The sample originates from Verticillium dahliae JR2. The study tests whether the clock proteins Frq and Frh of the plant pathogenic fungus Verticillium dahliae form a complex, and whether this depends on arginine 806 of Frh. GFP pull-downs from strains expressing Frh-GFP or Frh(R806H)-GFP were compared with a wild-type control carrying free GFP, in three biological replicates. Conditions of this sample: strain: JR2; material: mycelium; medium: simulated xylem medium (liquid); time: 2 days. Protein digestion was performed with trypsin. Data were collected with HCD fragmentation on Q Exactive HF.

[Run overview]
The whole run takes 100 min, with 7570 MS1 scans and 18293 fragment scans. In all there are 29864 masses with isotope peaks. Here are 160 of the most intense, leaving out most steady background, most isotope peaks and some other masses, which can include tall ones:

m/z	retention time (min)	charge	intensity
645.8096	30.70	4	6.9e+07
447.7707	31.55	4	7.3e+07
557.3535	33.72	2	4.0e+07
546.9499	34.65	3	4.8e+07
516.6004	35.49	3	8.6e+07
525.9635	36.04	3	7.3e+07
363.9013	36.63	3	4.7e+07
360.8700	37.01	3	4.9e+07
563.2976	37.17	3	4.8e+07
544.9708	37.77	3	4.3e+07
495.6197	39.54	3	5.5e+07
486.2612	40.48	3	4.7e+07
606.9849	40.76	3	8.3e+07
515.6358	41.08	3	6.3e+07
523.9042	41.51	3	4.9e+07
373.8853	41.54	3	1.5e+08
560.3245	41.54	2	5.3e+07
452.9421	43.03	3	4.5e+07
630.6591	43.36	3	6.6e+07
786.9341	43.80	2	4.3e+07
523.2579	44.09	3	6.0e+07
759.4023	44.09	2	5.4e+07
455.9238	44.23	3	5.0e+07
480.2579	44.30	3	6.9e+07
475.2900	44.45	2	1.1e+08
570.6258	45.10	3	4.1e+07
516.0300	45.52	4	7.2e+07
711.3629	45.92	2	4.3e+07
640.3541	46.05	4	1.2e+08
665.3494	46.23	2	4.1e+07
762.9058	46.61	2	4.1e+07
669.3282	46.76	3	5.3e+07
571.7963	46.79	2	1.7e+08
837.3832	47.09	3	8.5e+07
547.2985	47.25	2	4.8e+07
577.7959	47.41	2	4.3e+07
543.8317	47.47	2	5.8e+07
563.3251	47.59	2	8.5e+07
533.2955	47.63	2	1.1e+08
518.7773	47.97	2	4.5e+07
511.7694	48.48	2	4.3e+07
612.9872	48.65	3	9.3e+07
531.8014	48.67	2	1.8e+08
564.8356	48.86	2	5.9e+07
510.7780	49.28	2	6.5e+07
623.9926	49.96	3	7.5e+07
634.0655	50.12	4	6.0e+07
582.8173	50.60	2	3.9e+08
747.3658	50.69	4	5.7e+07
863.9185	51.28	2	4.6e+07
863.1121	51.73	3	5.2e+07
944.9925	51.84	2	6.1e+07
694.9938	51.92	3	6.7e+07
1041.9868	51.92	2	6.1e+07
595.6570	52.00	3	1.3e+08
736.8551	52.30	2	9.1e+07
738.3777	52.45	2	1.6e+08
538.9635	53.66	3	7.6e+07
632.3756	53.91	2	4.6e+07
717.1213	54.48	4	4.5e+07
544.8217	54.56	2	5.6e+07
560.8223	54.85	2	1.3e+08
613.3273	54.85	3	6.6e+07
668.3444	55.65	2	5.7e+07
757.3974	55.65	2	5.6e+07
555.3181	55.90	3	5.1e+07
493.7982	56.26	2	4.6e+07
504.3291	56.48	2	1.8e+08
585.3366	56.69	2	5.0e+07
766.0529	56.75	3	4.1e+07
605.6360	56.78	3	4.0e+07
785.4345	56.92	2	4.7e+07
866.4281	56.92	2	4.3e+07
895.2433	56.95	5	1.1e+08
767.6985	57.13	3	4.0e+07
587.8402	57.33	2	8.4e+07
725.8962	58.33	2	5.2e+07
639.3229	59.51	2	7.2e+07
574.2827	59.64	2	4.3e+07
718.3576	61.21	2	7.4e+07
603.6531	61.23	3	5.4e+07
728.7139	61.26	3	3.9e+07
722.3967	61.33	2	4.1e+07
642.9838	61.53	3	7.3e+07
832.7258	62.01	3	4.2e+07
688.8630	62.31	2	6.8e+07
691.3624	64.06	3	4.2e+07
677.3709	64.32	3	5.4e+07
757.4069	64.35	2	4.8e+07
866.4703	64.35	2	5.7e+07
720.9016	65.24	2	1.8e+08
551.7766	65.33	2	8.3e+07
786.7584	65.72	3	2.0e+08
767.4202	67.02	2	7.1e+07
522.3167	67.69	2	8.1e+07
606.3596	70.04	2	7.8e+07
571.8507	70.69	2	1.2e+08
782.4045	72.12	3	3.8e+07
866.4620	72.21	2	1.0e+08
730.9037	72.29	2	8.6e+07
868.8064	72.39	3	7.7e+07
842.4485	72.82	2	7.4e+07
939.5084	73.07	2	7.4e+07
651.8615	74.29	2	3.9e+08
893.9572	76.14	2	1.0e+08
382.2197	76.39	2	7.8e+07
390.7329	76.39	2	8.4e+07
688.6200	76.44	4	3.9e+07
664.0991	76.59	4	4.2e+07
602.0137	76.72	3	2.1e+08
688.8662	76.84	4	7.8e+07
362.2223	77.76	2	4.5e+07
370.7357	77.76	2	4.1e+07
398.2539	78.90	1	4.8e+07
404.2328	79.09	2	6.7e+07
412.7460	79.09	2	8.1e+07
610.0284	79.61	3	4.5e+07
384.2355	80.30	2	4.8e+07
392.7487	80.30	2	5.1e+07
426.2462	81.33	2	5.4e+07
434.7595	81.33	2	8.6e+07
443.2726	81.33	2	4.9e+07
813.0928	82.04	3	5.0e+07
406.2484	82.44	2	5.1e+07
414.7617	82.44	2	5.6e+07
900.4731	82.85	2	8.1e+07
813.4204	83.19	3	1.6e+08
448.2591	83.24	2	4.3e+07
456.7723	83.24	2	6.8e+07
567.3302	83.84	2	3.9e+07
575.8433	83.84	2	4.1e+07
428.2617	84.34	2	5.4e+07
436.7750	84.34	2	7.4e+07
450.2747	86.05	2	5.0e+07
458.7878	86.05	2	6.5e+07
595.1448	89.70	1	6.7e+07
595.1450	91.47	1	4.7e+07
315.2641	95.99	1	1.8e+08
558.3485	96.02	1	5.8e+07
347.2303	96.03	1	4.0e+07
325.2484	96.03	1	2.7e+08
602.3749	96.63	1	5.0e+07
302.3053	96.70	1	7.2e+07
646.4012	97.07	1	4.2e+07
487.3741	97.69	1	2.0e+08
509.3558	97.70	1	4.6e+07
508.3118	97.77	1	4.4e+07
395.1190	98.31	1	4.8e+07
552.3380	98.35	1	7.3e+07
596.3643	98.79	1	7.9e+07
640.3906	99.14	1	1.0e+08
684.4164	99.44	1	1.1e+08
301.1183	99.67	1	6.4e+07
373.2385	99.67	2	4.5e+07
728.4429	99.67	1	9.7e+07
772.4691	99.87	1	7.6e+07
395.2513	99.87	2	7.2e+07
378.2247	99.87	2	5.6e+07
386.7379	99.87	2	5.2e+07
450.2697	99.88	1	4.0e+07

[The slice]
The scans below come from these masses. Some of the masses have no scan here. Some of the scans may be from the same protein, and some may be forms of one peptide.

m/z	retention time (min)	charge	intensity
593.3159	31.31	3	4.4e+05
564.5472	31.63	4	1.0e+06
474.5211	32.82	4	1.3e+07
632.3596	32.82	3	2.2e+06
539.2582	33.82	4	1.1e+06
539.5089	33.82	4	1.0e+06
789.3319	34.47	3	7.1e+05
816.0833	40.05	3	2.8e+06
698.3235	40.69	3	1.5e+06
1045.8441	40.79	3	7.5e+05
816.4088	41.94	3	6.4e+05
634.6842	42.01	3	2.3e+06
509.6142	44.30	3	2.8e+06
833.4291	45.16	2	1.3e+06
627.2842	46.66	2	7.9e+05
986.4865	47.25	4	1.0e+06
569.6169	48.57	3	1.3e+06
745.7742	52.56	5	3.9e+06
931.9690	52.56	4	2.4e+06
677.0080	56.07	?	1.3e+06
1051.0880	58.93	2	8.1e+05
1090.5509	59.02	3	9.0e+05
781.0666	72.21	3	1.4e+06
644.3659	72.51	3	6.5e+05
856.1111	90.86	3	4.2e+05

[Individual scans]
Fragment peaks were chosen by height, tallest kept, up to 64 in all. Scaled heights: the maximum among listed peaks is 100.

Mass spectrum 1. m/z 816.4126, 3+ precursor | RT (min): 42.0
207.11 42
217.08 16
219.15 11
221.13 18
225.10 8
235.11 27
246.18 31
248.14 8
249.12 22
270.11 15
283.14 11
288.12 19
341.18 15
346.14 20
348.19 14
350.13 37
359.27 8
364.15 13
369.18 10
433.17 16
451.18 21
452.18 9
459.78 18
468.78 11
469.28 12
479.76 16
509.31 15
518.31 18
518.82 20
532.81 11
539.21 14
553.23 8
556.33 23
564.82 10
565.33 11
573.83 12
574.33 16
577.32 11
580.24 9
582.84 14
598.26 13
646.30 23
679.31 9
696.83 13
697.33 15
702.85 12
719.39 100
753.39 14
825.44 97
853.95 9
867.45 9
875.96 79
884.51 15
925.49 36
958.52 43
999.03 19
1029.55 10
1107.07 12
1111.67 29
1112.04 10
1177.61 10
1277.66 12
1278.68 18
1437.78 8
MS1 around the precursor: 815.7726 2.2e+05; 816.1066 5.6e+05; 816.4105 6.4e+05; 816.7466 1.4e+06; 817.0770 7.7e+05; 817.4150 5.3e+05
Call: YADTFVTPN(+0.98)GPGDARPTAQQIVK
Confidence: 0.98
Ion assignments: 207.11 a2 | 217.08 int DT | 221.13 int TF-CO | 235.11 b2 | 246.18 y2 | 249.12 int TF | 270.11 int PN(+0.98)G | 288.12 int ADT | 346.14 int DTF-H2O | 348.19 int TFV | 350.13 b3 | 359.27 y3 | 364.15 int DTF | 433.17 b4-H2O | 451.18 b4 | 469.28 int QQIV | 539.21 int PN(+0.98)GPGD | 556.33 y10²⁺ | 580.24 b5-H2O | 598.26 b5 | 679.31 b6-H2O | 697.33 b6 | 719.39 y14²⁺ | 825.44 y16²⁺ | 867.45 y17-NH3²⁺ | 875.96 y17²⁺ | 884.51 y8 | 925.49 y18²⁺ | 999.03 y19²⁺ | 1107.07 y21²⁺ | 1111.67 y10 | 1437.78 y14

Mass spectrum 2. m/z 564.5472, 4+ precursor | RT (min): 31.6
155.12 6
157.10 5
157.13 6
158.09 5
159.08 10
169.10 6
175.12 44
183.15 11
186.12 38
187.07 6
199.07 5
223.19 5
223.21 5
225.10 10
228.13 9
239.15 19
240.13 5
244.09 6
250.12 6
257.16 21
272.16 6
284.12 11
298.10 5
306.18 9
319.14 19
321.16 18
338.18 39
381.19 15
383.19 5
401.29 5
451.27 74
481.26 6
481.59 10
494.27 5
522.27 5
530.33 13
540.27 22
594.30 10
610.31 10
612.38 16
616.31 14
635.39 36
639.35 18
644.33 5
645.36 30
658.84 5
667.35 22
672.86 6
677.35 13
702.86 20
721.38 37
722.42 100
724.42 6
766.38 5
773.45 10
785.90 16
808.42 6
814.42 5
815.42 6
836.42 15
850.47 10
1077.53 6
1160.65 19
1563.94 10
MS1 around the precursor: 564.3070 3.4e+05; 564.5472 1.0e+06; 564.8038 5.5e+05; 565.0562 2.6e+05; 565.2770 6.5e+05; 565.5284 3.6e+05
Call: PSHLEIHPLSDQQKDELIR
Confidence: 0.99
Ion assignments: 157.10 a2 | 158.09 y1-NH3 | 175.12 y1 | 401.29 y3 | 451.27 y7²⁺ | 481.26 y12³⁺ | 481.59 y12³⁺+i | 530.33 y4 | 616.31 y10²⁺ | 645.36 y5 | 672.86 y11²⁺ | 677.35 b6 | 721.38 y12²⁺ | 773.45 y6 | 814.42 b7
Another precursor seems to contribute: GKAPDAVLTHQTNAQSALLYR (4+, m/z 564.31): 186.12 b2 | 257.16 b3 | 338.18 y2 | 540.27 b6 | 635.39 y5 | 722.42 y6 | 850.47 y7

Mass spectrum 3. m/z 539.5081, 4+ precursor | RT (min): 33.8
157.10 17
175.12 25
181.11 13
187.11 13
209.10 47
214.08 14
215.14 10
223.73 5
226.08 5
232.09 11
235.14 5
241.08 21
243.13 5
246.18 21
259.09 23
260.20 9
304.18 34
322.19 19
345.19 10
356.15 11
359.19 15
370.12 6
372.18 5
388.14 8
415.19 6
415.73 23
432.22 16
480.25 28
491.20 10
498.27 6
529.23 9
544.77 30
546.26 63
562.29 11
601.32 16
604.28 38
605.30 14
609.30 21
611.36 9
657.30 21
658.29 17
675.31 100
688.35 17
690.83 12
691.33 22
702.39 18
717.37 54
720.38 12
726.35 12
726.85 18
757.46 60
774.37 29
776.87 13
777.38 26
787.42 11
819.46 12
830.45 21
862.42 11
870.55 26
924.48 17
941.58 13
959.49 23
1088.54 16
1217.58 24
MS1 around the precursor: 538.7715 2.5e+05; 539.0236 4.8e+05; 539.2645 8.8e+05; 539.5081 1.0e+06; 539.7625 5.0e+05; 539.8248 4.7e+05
Call: THDHLILEEEYVENQER as its M+1 isotope
Confidence: 0.99
Ion assignments: 175.12 y1 | 215.14 int LE-CO | 241.08 int EE-H2O | 243.13 int LE | 259.09 int EE | 359.19 b6²⁺ | 370.12 int EEE-H2O | 372.18 int LEE | 388.14 int EEE | 415.19 y3-NH3 | 415.73 b7²⁺ | 432.22 y3 | 480.25 b8²⁺ | 491.20 b4 | 529.23 y4-NH3 | 544.77 b9²⁺ | 546.26 y4 | 604.28 b5 | 609.30 b10²⁺ | 657.30 y5-H2O | 658.29 y5-NH3 | 675.31 y5 | 690.83 b11²⁺ | 691.33 b11²⁺+i | 717.37 b6 | 774.37 y6 | 830.45 b7 | 959.49 b8 | 1088.54 b9 | 1217.58 b10

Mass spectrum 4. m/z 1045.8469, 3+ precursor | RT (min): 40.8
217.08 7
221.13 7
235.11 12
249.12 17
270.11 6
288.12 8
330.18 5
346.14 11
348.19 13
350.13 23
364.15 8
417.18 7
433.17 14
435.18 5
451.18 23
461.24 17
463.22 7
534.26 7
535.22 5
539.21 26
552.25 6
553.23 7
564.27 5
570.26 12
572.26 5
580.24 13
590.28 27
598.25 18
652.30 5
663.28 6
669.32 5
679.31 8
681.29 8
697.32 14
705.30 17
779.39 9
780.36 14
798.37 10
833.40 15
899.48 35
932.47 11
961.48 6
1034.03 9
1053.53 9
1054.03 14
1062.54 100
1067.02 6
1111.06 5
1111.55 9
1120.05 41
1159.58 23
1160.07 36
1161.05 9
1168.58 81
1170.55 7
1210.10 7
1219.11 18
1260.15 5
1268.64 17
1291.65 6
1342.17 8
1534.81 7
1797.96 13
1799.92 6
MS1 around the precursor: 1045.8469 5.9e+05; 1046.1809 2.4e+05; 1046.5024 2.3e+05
Call: YADTFVTPN(+0.98)GPGDARPTAQQIVKDEGAEGK as its M+2 isotope
Confidence: 0.90
Ion assignments: 217.08 int DT | 221.13 int TF-CO | 235.11 b2 | 249.12 int TF | 270.11 int PN(+0.98)G | 288.12 int ADT | 330.18 int TFV-H2O | 346.14 int DTF-H2O | 348.19 int TFV | 350.13 b3 | 364.15 int DTF | 433.17 b4-H2O | 451.18 b4 | 461.24 y5 | 463.22 int DTFV | 539.21 int PN(+0.98)GPGD | 570.26 a5 | 572.26 y6-H2O | 580.24 b5-H2O | 590.28 y6 | 598.25 b5 | 679.31 b6-H2O | 697.32 b6 | 705.30 y7 | 780.36 b7-H2O | 798.37 b7 | 833.40 y8 | 899.48 y17²⁺ | 932.47 y9 | 1034.03 y20²⁺ | 1053.53 y21-H2O²⁺ | 1054.03 y21-NH3²⁺ | 1062.54 y21²⁺ | 1111.55 y22-NH3²⁺ | 1120.05 y22²⁺ | 1159.58 y23-H2O²⁺ | 1160.07 y23-NH3²⁺ | 1168.58 y23²⁺ | 1210.10 y24-H2O²⁺ | 1219.11 y24²⁺ | 1268.64 y25²⁺ | 1342.17 y26²⁺ | 1797.96 y17

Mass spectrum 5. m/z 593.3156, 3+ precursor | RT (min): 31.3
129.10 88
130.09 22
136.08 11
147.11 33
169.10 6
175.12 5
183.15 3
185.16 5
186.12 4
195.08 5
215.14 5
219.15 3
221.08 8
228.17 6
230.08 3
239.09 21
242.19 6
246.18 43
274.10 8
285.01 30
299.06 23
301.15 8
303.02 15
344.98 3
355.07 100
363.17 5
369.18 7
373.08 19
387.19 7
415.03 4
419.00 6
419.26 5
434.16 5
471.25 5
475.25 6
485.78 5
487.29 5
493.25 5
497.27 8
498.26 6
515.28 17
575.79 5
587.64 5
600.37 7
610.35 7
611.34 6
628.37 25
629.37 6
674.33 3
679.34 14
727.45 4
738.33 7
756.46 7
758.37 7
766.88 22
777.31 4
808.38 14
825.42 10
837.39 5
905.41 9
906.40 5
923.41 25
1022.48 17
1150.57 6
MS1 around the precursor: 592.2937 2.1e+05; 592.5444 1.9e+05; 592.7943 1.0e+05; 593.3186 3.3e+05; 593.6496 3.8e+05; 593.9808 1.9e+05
Call: KGDTIIKVDEGFNDVK
Confidence: 0.99
Ion assignments: 129.10 y1-H2O | 130.09 y1-NH3 | 147.11 y1 | 169.10 b2-NH3 | 186.12 b2 | 215.14 int TI | 228.17 y2-H2O | 230.08 int ND | 242.19 int IK | 246.18 y2 | 274.10 int GDT | 301.15 b3 | 387.19 int GDTI | 419.26 b8-H2O²⁺ | 434.16 int GFND | 475.25 y4 | 485.78 b9²⁺ | 487.29 a5 | 497.27 b5-H2O | 498.26 b5-NH3 | 515.28 b5 | 575.79 y10²⁺ | 587.64 prec-NH3³⁺ | 600.37 a6 | 610.35 b6-H2O | 611.34 b6-NH3 | 628.37 b6 | 679.34 y6 | 756.46 b7 | 758.37 b14-NH3²⁺ | 766.88 b14²⁺ | 808.38 y7 | 825.42 y15²⁺ | 905.41 y8-H2O | 923.41 y8 | 1022.48 y9 | 1150.57 y10

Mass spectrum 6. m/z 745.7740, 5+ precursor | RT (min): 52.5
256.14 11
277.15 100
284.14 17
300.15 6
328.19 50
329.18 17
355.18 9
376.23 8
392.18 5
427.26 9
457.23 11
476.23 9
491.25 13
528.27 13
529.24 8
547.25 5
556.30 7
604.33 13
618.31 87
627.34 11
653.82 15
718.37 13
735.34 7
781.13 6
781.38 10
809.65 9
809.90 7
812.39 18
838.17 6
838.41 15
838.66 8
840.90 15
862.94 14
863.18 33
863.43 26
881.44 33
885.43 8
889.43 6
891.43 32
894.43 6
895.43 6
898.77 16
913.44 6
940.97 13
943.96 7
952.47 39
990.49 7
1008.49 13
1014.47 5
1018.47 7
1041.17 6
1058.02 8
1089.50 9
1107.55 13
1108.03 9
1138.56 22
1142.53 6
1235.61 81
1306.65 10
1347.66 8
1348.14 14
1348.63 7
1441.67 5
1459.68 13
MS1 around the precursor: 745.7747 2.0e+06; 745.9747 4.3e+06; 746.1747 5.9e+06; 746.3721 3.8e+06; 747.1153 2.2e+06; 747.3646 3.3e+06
Call: YLVDLVEAKPTAEGDDKVTGPGYAPWAYNKEEAK
Confidence: 0.99
Ion assignments: 256.14 int PW-CO | 277.15 b2 | 284.14 int PW | 300.15 int VEA | 328.19 int LVD | 329.18 y3-H2O | 355.18 int APW | 376.23 b3 | 427.26 int VDLV | 457.23 int DLVE | 476.23 y4 | 491.25 b4 | 556.30 b10-NH3²⁺ | 604.33 b5 | 618.31 y10²⁺ | 653.82 y11²⁺ | 718.37 y6 | 812.39 y14²⁺ | 840.90 y15²⁺ | 863.43 y7-H2O | 881.44 y7 | 891.43 y16²⁺ | 898.77 y25³⁺ | 940.97 y17²⁺ | 952.47 y8 | 1041.17 b29³⁺ | 1138.56 y9 | 1235.61 y10 | 1306.65 y11

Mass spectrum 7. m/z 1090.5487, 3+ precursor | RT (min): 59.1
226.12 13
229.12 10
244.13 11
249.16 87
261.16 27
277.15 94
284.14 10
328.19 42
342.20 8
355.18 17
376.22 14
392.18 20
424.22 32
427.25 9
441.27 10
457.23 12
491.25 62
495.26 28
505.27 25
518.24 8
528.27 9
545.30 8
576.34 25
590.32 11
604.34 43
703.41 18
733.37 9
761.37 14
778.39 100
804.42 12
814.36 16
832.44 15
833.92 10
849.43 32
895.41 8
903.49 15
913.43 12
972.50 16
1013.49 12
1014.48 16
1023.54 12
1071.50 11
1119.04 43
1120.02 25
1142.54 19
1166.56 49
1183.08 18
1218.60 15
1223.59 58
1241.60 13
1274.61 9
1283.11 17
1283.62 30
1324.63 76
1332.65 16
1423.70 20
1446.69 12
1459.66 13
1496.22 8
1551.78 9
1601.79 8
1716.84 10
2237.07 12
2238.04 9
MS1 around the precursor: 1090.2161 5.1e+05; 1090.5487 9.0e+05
Call: YLVDLVEAKPTAEGDDKVTGPGYAPWAYNK as its M+2 isotope
Confidence: 0.99
Ion assignments: 229.12 int DL | 244.13 y2-NH3 | 249.16 a2 | 261.16 y2 | 277.15 b2 | 284.14 int PW | 328.19 int LVD | 342.20 int LVE | 355.18 int APW | 376.22 b3 | 424.22 y3 | 427.25 int VDLV | 441.27 int LVDL | 457.23 int DLVE | 491.25 b4 | 495.26 y4 | 518.24 int YAPW | 576.34 a5 | 604.34 b5 | 703.41 b6 | 761.37 y6-NH3 | 778.39 y6 | 832.44 b7 | 833.92 y15²⁺ | 849.43 y7 | 903.49 b8 | 972.50 b18²⁺ | 1119.04 y21²⁺ | 1166.56 y10 | 1183.08 y22²⁺ | 1218.60 y23²⁺ | 1223.59 y11 | 1274.61 y24-NH3²⁺ | 1283.11 y24²⁺ | 1283.62 y24²⁺+i | 1324.63 y12 | 1332.65 y25²⁺ | 1423.70 y13 | 1716.84 b16 | 2237.07 y21

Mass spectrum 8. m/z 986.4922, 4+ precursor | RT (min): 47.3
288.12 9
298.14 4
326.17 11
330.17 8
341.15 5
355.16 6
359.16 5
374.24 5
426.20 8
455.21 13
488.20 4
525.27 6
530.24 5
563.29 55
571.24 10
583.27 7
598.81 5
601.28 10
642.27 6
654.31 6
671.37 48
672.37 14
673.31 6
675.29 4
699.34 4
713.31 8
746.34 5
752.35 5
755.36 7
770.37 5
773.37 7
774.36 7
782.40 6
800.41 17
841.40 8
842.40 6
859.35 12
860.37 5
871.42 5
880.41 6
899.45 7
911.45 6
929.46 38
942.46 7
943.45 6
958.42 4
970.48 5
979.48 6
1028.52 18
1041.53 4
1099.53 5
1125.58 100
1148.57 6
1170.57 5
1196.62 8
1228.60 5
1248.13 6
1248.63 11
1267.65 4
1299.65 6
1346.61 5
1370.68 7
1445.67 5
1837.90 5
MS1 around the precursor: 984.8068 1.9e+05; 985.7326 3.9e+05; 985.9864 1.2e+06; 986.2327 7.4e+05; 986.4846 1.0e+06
Call: LESEAAATSTEQQVSLEVTKPQETDAAPVEEPAEQVK as its M+3 isotope
Confidence: 0.85
Also possible: LESEAAATSTEQQVSLEVTKPQ(+0.98)ETDAAPVEEPAEQVK as its M+2 isotope (0.05)
The 1 Da shift has two readings: isotope or deamidation.
Ion assignments for the first candidate: 288.12 int SEA | 298.14 int EPA | 326.17 int PVE | 330.17 b3 | 341.15 int TEQ-H2O | 355.16 int PQE | 359.16 int TEQ | 374.24 y3 | 426.20 int PAEQ | 455.21 int PVEE | 525.27 int PAEQV | 563.29 y10²⁺ | 571.24 int PQETD | 583.27 b6-H2O | 598.81 y11²⁺ | 601.28 b6 | 642.27 int PQETDA | 654.31 b7-H2O | 671.37 y6 | 755.36 b8-H2O | 773.37 b8 | 782.40 y7-H2O | 800.41 y7 | 842.40 b9-H2O | 911.45 y8-H2O | 929.46 y8 | 943.45 b10-H2O | 1125.58 y10 | 1196.62 y11 | 1248.13 y23²⁺ | 1248.63 y23²⁺+i | 1267.65 y12 | 1346.61 b13 | 1445.67 b14

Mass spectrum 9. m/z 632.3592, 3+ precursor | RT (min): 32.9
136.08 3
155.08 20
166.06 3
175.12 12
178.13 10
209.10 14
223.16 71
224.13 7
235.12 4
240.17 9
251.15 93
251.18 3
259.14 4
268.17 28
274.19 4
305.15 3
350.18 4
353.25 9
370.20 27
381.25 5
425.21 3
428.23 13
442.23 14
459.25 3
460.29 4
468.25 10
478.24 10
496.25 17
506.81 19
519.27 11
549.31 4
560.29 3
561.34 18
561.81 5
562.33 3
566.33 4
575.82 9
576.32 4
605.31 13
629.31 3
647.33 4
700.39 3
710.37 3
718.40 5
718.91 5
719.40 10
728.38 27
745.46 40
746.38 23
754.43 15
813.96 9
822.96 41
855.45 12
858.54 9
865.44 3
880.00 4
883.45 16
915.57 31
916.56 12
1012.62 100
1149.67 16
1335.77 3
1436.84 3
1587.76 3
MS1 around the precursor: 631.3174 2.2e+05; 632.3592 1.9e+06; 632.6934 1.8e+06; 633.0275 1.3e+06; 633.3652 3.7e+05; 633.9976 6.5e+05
Call: HLHATSVHPGIIATALTR
Confidence: 0.99
Ion assignments: 155.08 int PG | 175.12 y1 | 209.10 int HA | 223.16 a2 | 235.12 int HP | 251.15 b2 | 259.14 y2-NH3 | 268.17 int PGI | 370.20 b3-H2O | 381.25 int PGII | 425.21 int TSVH | 442.23 b8²⁺ | 459.25 b4 | 460.29 y4 | 506.81 y10²⁺ | 519.27 b10²⁺ | 560.29 b5 | 561.34 y5 | 566.33 y11-H2O²⁺ | 629.31 b6-H2O | 647.33 b6 | 718.40 b14²⁺ | 718.91 y14²⁺ | 728.38 b7-H2O | 745.46 y7 | 746.38 b7 | 754.43 y15²⁺ | 813.96 y16-H2O²⁺ | 822.96 y16²⁺ | 855.45 a8 | 858.54 y8 | 865.44 b8-H2O | 883.45 b8 | 915.57 y9 | 1012.62 y10 | 1149.67 y11 | 1335.77 y13 | 1436.84 y14

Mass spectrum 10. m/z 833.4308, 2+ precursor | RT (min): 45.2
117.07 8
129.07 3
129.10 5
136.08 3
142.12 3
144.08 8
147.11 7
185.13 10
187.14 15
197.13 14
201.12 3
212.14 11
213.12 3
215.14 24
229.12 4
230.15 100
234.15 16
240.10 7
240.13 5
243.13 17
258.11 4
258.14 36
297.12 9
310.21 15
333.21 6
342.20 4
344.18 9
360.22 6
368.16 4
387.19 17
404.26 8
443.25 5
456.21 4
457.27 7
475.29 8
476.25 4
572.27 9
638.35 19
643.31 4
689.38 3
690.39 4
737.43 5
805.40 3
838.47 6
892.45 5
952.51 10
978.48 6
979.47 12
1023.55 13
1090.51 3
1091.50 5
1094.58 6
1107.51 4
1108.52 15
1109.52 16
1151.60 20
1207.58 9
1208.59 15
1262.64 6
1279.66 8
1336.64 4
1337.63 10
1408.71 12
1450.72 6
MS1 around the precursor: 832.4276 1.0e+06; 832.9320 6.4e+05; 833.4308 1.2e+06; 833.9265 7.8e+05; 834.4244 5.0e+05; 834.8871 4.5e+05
Call: (+57.02)-SIEQGAANTVYAAVSK
Confidence: 0.70
Also possible: none of these (0.30)
Ion assignments: 117.07 a1 | 129.07 int GA | 129.10 y1-H2O | 136.08 Imm-Y | 147.11 y1 | 201.12 int TV | 215.14 int IE-CO | 230.15 a2 | 234.15 y2 | 240.10 int EQ-H2O | 240.13 b2-H2O | 243.13 int IE | 258.11 int EQ | 258.14 b2 | 333.21 y3 | 387.19 b3 | 404.26 y4 | 475.29 y5 | 572.27 b5 | 638.35 y6 | 643.31 b6 | 737.43 y7 | 838.47 y8 | 952.51 y9 | 1023.55 y10 | 1094.58 y11 | 1151.60 y12 | 1262.64 y13-NH3 | 1279.66 y13 | 1408.71 y14

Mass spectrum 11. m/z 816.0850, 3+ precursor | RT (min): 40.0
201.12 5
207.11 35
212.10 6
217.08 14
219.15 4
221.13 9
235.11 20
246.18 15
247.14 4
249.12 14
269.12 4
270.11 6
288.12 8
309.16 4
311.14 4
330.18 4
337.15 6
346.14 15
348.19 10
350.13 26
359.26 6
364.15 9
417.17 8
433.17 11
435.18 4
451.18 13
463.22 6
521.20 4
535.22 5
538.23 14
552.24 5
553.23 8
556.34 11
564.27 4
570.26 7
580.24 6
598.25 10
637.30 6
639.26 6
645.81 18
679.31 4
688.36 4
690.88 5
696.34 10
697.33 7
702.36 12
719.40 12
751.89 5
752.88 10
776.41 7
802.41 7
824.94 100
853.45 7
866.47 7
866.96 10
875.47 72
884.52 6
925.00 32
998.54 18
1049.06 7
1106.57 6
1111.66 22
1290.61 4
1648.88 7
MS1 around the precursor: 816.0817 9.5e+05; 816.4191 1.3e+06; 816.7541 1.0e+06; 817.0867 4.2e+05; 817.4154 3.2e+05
Relative to scan 1, the neutral mass is about 0.98 Da lighter. Shared peaks include that scan's b5, b6, y2, y3, y8, y10, y10²⁺ and y14²⁺. Moved by the same mass, divided by the ion's charge: scan 1's y16²⁺ to 824.94, y17²⁺ to 875.47, y18²⁺ to 925.00, y19²⁺ to 998.54, y21²⁺ to 1106.57.
Call: YADTFVTPNGPGDARPTAQQIVK
Confidence: 0.99
Ion assignments: 201.12 int VT | 207.11 a2 | 212.10 int PN | 217.08 int DT | 219.15 int FV-CO | 221.13 int TF-CO | 235.11 b2 | 246.18 y2 | 247.14 int FV | 249.12 int TF | 269.12 int PNG | 270.11 int PGD | 288.12 int ADT | 330.18 int TFV-H2O | 346.14 int DTF-H2O | 348.19 int TFV | 350.13 b3 | 359.26 y3 | 364.15 int DTF | 433.17 b4-H2O | 435.18 int ADTF | 451.18 b4 | 463.22 int DTFV | 538.23 int PNGPGD | 556.34 y10²⁺ | 570.26 a5 | 580.24 b5-H2O | 598.25 b5 | 679.31 b6-H2O | 690.88 y13²⁺ | 697.33 b6 | 719.40 y14²⁺ | 776.41 y15²⁺ | 824.94 y16²⁺ | 866.47 y17-H2O²⁺ | 866.96 y17-NH3²⁺ | 875.47 y17²⁺ | 884.52 y8 | 925.00 y18²⁺ | 998.54 y19²⁺ | 1049.06 y20²⁺ | 1106.57 y21²⁺ | 1111.66 y10 | 1648.88 y16

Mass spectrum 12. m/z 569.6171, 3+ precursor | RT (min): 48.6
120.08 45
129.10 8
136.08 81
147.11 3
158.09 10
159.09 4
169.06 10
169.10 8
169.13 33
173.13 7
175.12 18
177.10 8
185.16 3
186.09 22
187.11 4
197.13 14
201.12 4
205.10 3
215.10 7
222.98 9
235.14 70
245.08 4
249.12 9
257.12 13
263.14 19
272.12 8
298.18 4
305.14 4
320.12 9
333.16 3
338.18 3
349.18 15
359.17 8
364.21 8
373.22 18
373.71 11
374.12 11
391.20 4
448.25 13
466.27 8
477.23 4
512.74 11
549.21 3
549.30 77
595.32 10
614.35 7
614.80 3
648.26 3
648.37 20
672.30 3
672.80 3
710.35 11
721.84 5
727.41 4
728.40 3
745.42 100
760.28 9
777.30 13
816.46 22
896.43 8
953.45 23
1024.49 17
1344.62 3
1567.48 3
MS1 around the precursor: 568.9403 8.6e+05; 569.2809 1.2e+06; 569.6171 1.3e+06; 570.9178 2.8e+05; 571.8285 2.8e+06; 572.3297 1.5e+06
Call: ANAFDEEIAPVTVSSR as its M+1 isotope
Confidence: 0.99
Ion assignments: 120.08 Imm-F | 158.09 a2 | 169.06 b2-NH3 | 169.10 int AP | 169.13 int PV-CO | 173.13 int VT-CO | 175.12 y1 | 186.09 b2 | 187.11 int VS | 197.13 int PV | 201.12 int VT | 245.08 int DE | 257.12 b3 | 298.18 int PVT | 333.16 int NAF | 349.18 y3 | 364.21 y7-H2O²⁺ | 374.12 int DEE | 448.25 y4 | 549.30 y5 | 648.26 b6 | 648.37 y6 | 727.41 y7-H2O | 728.40 y7-NH3 | 745.42 y7 | 760.28 b7-NH3 | 777.30 b7 | 816.46 y8

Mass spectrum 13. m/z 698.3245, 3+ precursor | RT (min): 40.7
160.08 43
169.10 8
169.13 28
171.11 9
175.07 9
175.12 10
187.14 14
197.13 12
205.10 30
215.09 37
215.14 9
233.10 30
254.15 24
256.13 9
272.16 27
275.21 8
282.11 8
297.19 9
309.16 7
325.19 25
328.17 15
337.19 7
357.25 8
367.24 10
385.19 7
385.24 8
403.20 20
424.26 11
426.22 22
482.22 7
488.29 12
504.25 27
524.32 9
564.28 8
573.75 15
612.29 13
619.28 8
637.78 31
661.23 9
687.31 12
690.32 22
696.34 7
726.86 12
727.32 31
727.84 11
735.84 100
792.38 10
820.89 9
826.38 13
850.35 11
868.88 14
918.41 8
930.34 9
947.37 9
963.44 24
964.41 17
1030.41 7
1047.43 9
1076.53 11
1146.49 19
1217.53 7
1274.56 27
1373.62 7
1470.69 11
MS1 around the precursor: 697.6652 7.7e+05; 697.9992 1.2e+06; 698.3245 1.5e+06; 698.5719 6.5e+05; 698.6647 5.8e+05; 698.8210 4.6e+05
Call: SVAVDDDTDVIHVDADHNR
Confidence: 0.99
Ion assignments: 169.10 b2-H2O | 175.12 y1 | 205.10 y3-NH3²⁺ | 426.22 y3 | 482.22 y8²⁺ | 612.29 y5 | 696.34 y12²⁺ | 826.38 y7 | 868.88 y15²⁺ | 918.41 y16²⁺ | 963.44 y8 | 1076.53 y9

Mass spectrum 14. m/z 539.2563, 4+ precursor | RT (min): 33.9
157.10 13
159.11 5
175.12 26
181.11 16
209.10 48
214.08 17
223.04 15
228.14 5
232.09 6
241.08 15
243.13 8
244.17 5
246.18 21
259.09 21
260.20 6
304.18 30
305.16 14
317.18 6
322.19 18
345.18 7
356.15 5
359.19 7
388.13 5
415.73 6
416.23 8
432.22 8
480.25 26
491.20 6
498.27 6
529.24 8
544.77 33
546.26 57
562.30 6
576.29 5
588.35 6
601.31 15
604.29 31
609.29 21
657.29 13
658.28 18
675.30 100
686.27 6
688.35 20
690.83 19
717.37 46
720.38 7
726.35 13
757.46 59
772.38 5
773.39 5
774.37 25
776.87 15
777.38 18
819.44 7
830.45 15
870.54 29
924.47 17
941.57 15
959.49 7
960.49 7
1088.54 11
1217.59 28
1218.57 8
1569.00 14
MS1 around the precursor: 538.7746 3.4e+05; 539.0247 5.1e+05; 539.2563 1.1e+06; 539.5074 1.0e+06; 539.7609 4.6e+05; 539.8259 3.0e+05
Call: THDHLILEEEYVENQER
Confidence: 0.99
Ion assignments: 175.12 y1 | 241.08 int EE-H2O | 243.13 int LE | 259.09 int EE | 359.19 b6²⁺ | 388.13 int EEE | 415.73 b7²⁺ | 432.22 y3 | 480.25 b8²⁺ | 491.20 b4 | 529.24 y4-NH3 | 544.77 b9²⁺ | 546.26 y4 | 604.29 b5 | 609.29 b10²⁺ | 657.29 y5-H2O | 658.28 y5-NH3 | 675.30 y5 | 690.83 b11²⁺ | 717.37 b6 | 774.37 y6 | 830.45 b7 | 959.49 b8 | 960.49 b8+i | 1088.54 b9 | 1217.59 b10

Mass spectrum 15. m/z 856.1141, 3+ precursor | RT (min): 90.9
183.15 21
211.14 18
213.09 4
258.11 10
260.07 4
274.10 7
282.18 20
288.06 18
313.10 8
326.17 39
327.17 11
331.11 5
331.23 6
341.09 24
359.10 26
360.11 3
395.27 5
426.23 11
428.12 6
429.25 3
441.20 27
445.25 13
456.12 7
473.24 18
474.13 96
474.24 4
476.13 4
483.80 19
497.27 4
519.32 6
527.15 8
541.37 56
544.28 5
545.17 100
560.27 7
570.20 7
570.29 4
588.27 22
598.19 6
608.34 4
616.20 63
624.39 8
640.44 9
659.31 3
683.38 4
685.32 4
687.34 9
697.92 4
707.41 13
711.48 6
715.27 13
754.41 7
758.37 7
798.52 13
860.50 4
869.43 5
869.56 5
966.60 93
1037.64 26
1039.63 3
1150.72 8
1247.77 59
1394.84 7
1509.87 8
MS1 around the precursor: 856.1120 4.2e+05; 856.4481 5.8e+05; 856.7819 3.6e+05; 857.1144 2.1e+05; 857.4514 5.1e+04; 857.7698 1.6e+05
Call: C(+57.02)GSADAAVDPIDFPIAPASAVPIALK
Confidence: 0.99
Ion assignments: 258.11 int ADA | 274.10 int SAD | 282.18 int PIA | 326.17 int DPI | 327.17 int APAS | 331.23 y3 | 395.27 int PIAL | 426.23 int PASAV | 429.25 int FPIA | 441.20 int DPID | 473.24 int PIDF | 483.80 y10²⁺ | 519.32 y11²⁺ | 541.37 y5 | 570.29 int PIDFP | 624.39 y13²⁺ | 640.44 y6 | 683.38 int PIDFPI | 697.92 y14²⁺ | 711.48 y7 | 860.50 y17²⁺ | 966.60 y10 | 1037.64 y11 | 1150.72 y12 | 1247.77 y13 | 1394.84 y14 | 1509.87 y15

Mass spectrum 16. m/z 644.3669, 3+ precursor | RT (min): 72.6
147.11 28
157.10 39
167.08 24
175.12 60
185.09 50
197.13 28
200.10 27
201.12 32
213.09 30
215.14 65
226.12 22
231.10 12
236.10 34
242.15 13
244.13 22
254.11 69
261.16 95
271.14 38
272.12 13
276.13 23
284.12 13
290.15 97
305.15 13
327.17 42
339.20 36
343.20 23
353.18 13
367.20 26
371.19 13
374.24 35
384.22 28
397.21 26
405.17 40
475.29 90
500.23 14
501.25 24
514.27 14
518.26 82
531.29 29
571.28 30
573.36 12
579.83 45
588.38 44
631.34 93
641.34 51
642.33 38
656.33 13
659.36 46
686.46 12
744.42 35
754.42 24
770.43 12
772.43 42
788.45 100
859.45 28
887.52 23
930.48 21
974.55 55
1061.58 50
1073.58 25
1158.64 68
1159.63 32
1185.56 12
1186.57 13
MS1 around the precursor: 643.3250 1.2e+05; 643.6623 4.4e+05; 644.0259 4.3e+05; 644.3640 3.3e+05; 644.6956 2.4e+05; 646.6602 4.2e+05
Call: QAAIFAGLPSSVEAITINK as its M+1 isotope
Confidence: 0.99
Ion assignments: 147.11 y1 | 157.10 int PS-CO | 167.08 int PS-H2O | 185.09 int PS | 197.13 int IT-H2O | 200.10 b2 | 215.14 int IT | 242.15 int AGL | 244.13 y2-NH3 | 254.11 b3-NH3 | 261.16 y2 | 271.14 b3 | 272.12 int PSS | 276.13 int FAG | 339.20 int AGLP | 367.20 b4-NH3 | 371.19 int PSSV | 374.24 y3 | 384.22 b4 | 475.29 y4 | 500.23 int PSSVE | 514.27 b5-NH3 | 531.29 b5 | 571.28 int PSSVEA | 579.83 y11²⁺ | 588.38 y5 | 641.34 b7-H2O | 642.33 b7-NH3 | 659.36 b7 | 754.42 b8-H2O | 770.43 y7-H2O | 772.43 b8 | 788.45 y7 | 887.52 y8 | 974.55 y9 | 1061.58 y10 | 1158.64 y11

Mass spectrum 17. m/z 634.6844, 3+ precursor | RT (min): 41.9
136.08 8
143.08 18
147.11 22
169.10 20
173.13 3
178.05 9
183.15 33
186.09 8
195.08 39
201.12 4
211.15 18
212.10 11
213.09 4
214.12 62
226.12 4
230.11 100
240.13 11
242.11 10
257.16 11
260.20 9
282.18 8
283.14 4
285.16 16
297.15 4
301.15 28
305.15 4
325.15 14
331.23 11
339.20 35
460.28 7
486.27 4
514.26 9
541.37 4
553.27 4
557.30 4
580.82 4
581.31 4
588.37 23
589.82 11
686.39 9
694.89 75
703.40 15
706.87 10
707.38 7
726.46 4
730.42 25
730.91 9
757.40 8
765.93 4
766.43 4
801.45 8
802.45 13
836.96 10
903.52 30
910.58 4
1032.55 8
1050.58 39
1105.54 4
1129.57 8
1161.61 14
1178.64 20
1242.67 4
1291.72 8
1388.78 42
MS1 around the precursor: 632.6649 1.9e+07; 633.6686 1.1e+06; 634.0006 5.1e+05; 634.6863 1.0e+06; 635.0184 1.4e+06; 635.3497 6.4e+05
Call: TQAAAAPIQFTVDKEALK
Confidence: 0.99
Ion assignments: 143.08 int AA | 147.11 y1 | 169.10 int AP | 173.13 int TV-CO | 183.15 int PI-CO | 201.12 int TV | 211.15 int PI | 212.10 b2-H2O | 213.09 b2-NH3 | 214.12 int AAA | 230.11 b2 | 240.13 int AAP | 260.20 y2 | 282.18 int API | 283.14 b3-H2O | 285.16 int AAAA | 301.15 b3 | 331.23 y3 | 339.20 int PIQ | 460.28 y4 | 486.27 int PIQF | 514.26 b6 | 580.82 y10-H2O²⁺ | 581.31 y10-NH3²⁺ | 588.37 y5 | 589.82 y10²⁺ | 686.39 int PIQFTV | 694.89 y12²⁺ | 703.40 y6 | 707.38 b8-NH3 | 730.42 y13²⁺ | 757.40 y14-NH3²⁺ | 765.93 y14²⁺ | 766.43 y14²⁺+i | 801.45 y15²⁺ | 802.45 y7 | 836.96 y16²⁺ | 903.52 y8 | 1050.58 y9 | 1161.61 y10-NH3 | 1178.64 y10 | 1291.72 y11 | 1388.78 y12

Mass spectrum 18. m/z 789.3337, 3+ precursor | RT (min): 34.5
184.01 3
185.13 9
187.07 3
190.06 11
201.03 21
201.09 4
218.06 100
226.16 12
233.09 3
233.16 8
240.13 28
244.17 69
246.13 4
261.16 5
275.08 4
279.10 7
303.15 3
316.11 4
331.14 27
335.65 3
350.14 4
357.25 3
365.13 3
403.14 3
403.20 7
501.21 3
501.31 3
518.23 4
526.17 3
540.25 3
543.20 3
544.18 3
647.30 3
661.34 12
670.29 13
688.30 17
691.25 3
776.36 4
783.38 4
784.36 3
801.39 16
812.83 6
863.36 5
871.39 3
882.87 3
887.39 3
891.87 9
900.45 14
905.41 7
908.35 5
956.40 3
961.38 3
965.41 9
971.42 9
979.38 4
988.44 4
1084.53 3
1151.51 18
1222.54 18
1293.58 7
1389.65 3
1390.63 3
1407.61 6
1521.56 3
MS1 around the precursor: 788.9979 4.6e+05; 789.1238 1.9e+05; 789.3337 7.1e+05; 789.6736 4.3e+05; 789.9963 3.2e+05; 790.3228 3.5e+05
Call: no reliable match

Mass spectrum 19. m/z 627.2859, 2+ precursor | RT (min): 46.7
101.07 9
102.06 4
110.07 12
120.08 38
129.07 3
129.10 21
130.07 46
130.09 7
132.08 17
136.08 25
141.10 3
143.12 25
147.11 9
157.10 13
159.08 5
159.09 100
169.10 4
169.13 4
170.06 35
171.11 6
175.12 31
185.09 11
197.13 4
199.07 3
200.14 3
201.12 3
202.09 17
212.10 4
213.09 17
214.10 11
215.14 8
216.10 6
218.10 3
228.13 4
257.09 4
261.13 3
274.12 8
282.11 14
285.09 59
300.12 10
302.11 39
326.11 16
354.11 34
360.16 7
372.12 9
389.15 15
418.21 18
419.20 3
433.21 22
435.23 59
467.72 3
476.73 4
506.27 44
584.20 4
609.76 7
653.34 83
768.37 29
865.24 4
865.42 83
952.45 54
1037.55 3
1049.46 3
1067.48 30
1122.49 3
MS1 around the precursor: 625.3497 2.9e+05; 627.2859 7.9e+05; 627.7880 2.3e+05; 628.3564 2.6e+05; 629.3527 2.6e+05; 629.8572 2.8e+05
Call: WDSPDFAPYR
Confidence: 0.99
Ion assignments: 120.08 Imm-F | 136.08 Imm-Y | 141.10 int AP-CO | 157.10 int SP-CO | 159.09 Imm-W | 169.10 int AP | 175.12 y1 | 185.09 int SP | 213.09 int PD | 261.13 int PY | 274.12 a2 | 282.11 int DSP-H2O | 300.12 int DSP | 302.11 b2 | 360.16 int PDF | 389.15 b3 | 418.21 y3-NH3 | 433.21 y7²⁺ | 435.23 y3 | 467.72 y8-H2O²⁺ | 476.73 y8²⁺ | 506.27 y4 | 653.34 y5 | 768.37 y6 | 865.42 y7 | 952.45 y8 | 1067.48 y9

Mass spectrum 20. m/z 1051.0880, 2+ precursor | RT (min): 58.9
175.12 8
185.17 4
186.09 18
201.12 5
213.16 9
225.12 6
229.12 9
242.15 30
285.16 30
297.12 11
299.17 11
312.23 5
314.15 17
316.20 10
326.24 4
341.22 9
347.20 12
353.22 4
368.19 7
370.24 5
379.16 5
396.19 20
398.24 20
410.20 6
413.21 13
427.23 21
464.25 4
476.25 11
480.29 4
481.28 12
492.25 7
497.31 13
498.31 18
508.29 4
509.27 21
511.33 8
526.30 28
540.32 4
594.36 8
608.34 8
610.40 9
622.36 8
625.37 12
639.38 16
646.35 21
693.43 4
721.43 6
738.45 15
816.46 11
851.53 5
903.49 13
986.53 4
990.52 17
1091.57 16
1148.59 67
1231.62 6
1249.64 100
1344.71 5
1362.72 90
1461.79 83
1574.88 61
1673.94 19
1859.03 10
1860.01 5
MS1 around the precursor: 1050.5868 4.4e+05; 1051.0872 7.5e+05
Call: LQGQVIVITGTSSGIGIETAR as its M+1 isotope
Confidence: 0.99
Ion assignments: 175.12 y1 | 185.17 int VI-CO | 186.09 int QG | 213.16 int VI | 225.12 b2-NH3 | 242.15 b2 | 285.16 int GQV | 299.17 b3 | 312.23 int VIV | 314.15 int QGQ | 326.24 int IVI | 341.22 int QVI | 347.20 y3 | 398.24 int GQVI | 410.20 b4-NH3 | 413.21 int QGQV | 427.23 b4 | 476.25 y4 | 498.31 a5 | 508.29 b5-H2O | 509.27 b5-NH3 | 526.30 b5 | 622.36 b6-NH3 | 639.38 b6 | 646.35 y6 | 721.43 b7-NH3 | 738.45 b7 | 816.46 y8 | 851.53 b8 | 903.49 y9 | 990.52 y10 | 1091.57 y11 | 1148.59 y12 | 1231.62 y13-H2O | 1249.64 y13 | 1344.71 y14-H2O | 1362.72 y14 | 1461.79 y15 | 1574.88 y16 | 1673.94 y17 | 1859.03 y19

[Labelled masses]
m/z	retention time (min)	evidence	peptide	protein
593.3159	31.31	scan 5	KGDTIIKVDEGFNDVK	acetyl-CoA C-acetyltransferase (A0AA44WTE8)
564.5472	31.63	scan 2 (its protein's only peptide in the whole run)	PSHLEIHPLSDQQKDELIR	Uncharacterized protein (A0A2J8DKC4) (rests on one peptide)
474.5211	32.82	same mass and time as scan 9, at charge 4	HLHATSVHPGIIATALTR	WW domain-containing oxidoreductase (A0AA44WFS7)
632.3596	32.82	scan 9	HLHATSVHPGIIATALTR	WW domain-containing oxidoreductase (A0AA44WFS7)
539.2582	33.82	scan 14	THDHLILEEEYVENQER	26S proteasome regulatory subunit 4 homolog (A0A2J8E6A7)
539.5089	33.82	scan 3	THDHLILEEEYVENQER as its M+1 isotope	26S proteasome regulatory subunit 4 homolog (A0A2J8E6A7)
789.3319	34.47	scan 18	unassigned	-
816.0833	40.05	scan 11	YADTFVTPNGPGDARPTAQQIVK	WW domain-containing oxidoreductase (A0AA44WFS7)
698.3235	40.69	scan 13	SVAVDDDTDVIHVDADHNR	Altered inheritance of mitochondria protein 21 (A0AA44WLL6)
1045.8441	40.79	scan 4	YADTFVTPN(+0.98)GPGDARPTAQQIVKDEGAEGK as its M+2 isotope	WW domain-containing oxidoreductase (A0AA44WFS7)
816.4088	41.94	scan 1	YADTFVTPN(+0.98)GPGDARPTAQQIVK	WW domain-containing oxidoreductase (A0AA44WFS7)
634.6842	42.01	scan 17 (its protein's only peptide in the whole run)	TQAAAAPIQFTVDKEALK	Ribonucleoside-diphosphate reductase (A0AA45ALG6) (rests on one peptide)
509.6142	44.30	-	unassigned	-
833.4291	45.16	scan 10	(+57.02)-SIEQGAANTVYAAVSK (uncertain)	WW domain-containing oxidoreductase (A0AA44WFS7), if the peptide is right
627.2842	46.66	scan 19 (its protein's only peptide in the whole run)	WDSPDFAPYR	UTR4 (rests on one peptide)
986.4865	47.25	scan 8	LESEAAATSTEQQVSLEVTKPQETDAAPVEEPAEQVK as its M+3 isotope	Altered inheritance of mitochondria protein 21 (A0AA44WLL6)
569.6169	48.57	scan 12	ANAFDEEIAPVTVSSR as its M+1 isotope	acetyl-CoA C-acetyltransferase (A0AA44WTE8)
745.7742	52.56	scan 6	YLVDLVEAKPTAEGDDKVTGPGYAPWAYNKEEAK	WW domain-containing oxidoreductase (A0AA44WFS7)
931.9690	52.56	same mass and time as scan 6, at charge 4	YLVDLVEAKPTAEGDDKVTGPGYAPWAYNKEEAK	WW domain-containing oxidoreductase (A0AA44WFS7)
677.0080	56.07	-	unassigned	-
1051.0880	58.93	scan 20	LQGQVIVITGTSSGIGIETAR as its M+1 isotope	WW domain-containing oxidoreductase (A0AA44WFS7)
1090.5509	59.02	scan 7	YLVDLVEAKPTAEGDDKVTGPGYAPWAYNK as its M+2 isotope	WW domain-containing oxidoreductase (A0AA44WFS7)
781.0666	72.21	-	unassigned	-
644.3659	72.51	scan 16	QAAIFAGLPSSVEAITINK as its M+1 isotope	acetyl-CoA C-acetyltransferase (A0AA44WTE8)
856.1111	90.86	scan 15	C(+57.02)GSADAAVDPIDFPIAPASAVPIALK	acetyl-CoA C-acetyltransferase (A0AA44WTE8)

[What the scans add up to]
- Scans 1, 4, 6, 7, 9, 11 and 20: 6 peptides of WW domain-containing oxidoreductase (BJF96_g8379, A0AA44WFS7). These scans cover residues 4-54, 223-240 and 283-316 of its 332 residues. Scan 10 may belong here too.
- Scans 5, 12, 15 and 16: 4 peptides of acetyl-CoA C-acetyltransferase (BJF96_g120, A0AA44WTE8). These scans cover residues 102-120, 226-257 and 313-338 of its 960 residues.
- Scans 8 and 13: 2 peptides of Altered inheritance of mitochondria protein 21 (BJF96_g2943, A0AA44WLL6). These scans cover residues 367-385 and 866-902 of its 937 residues.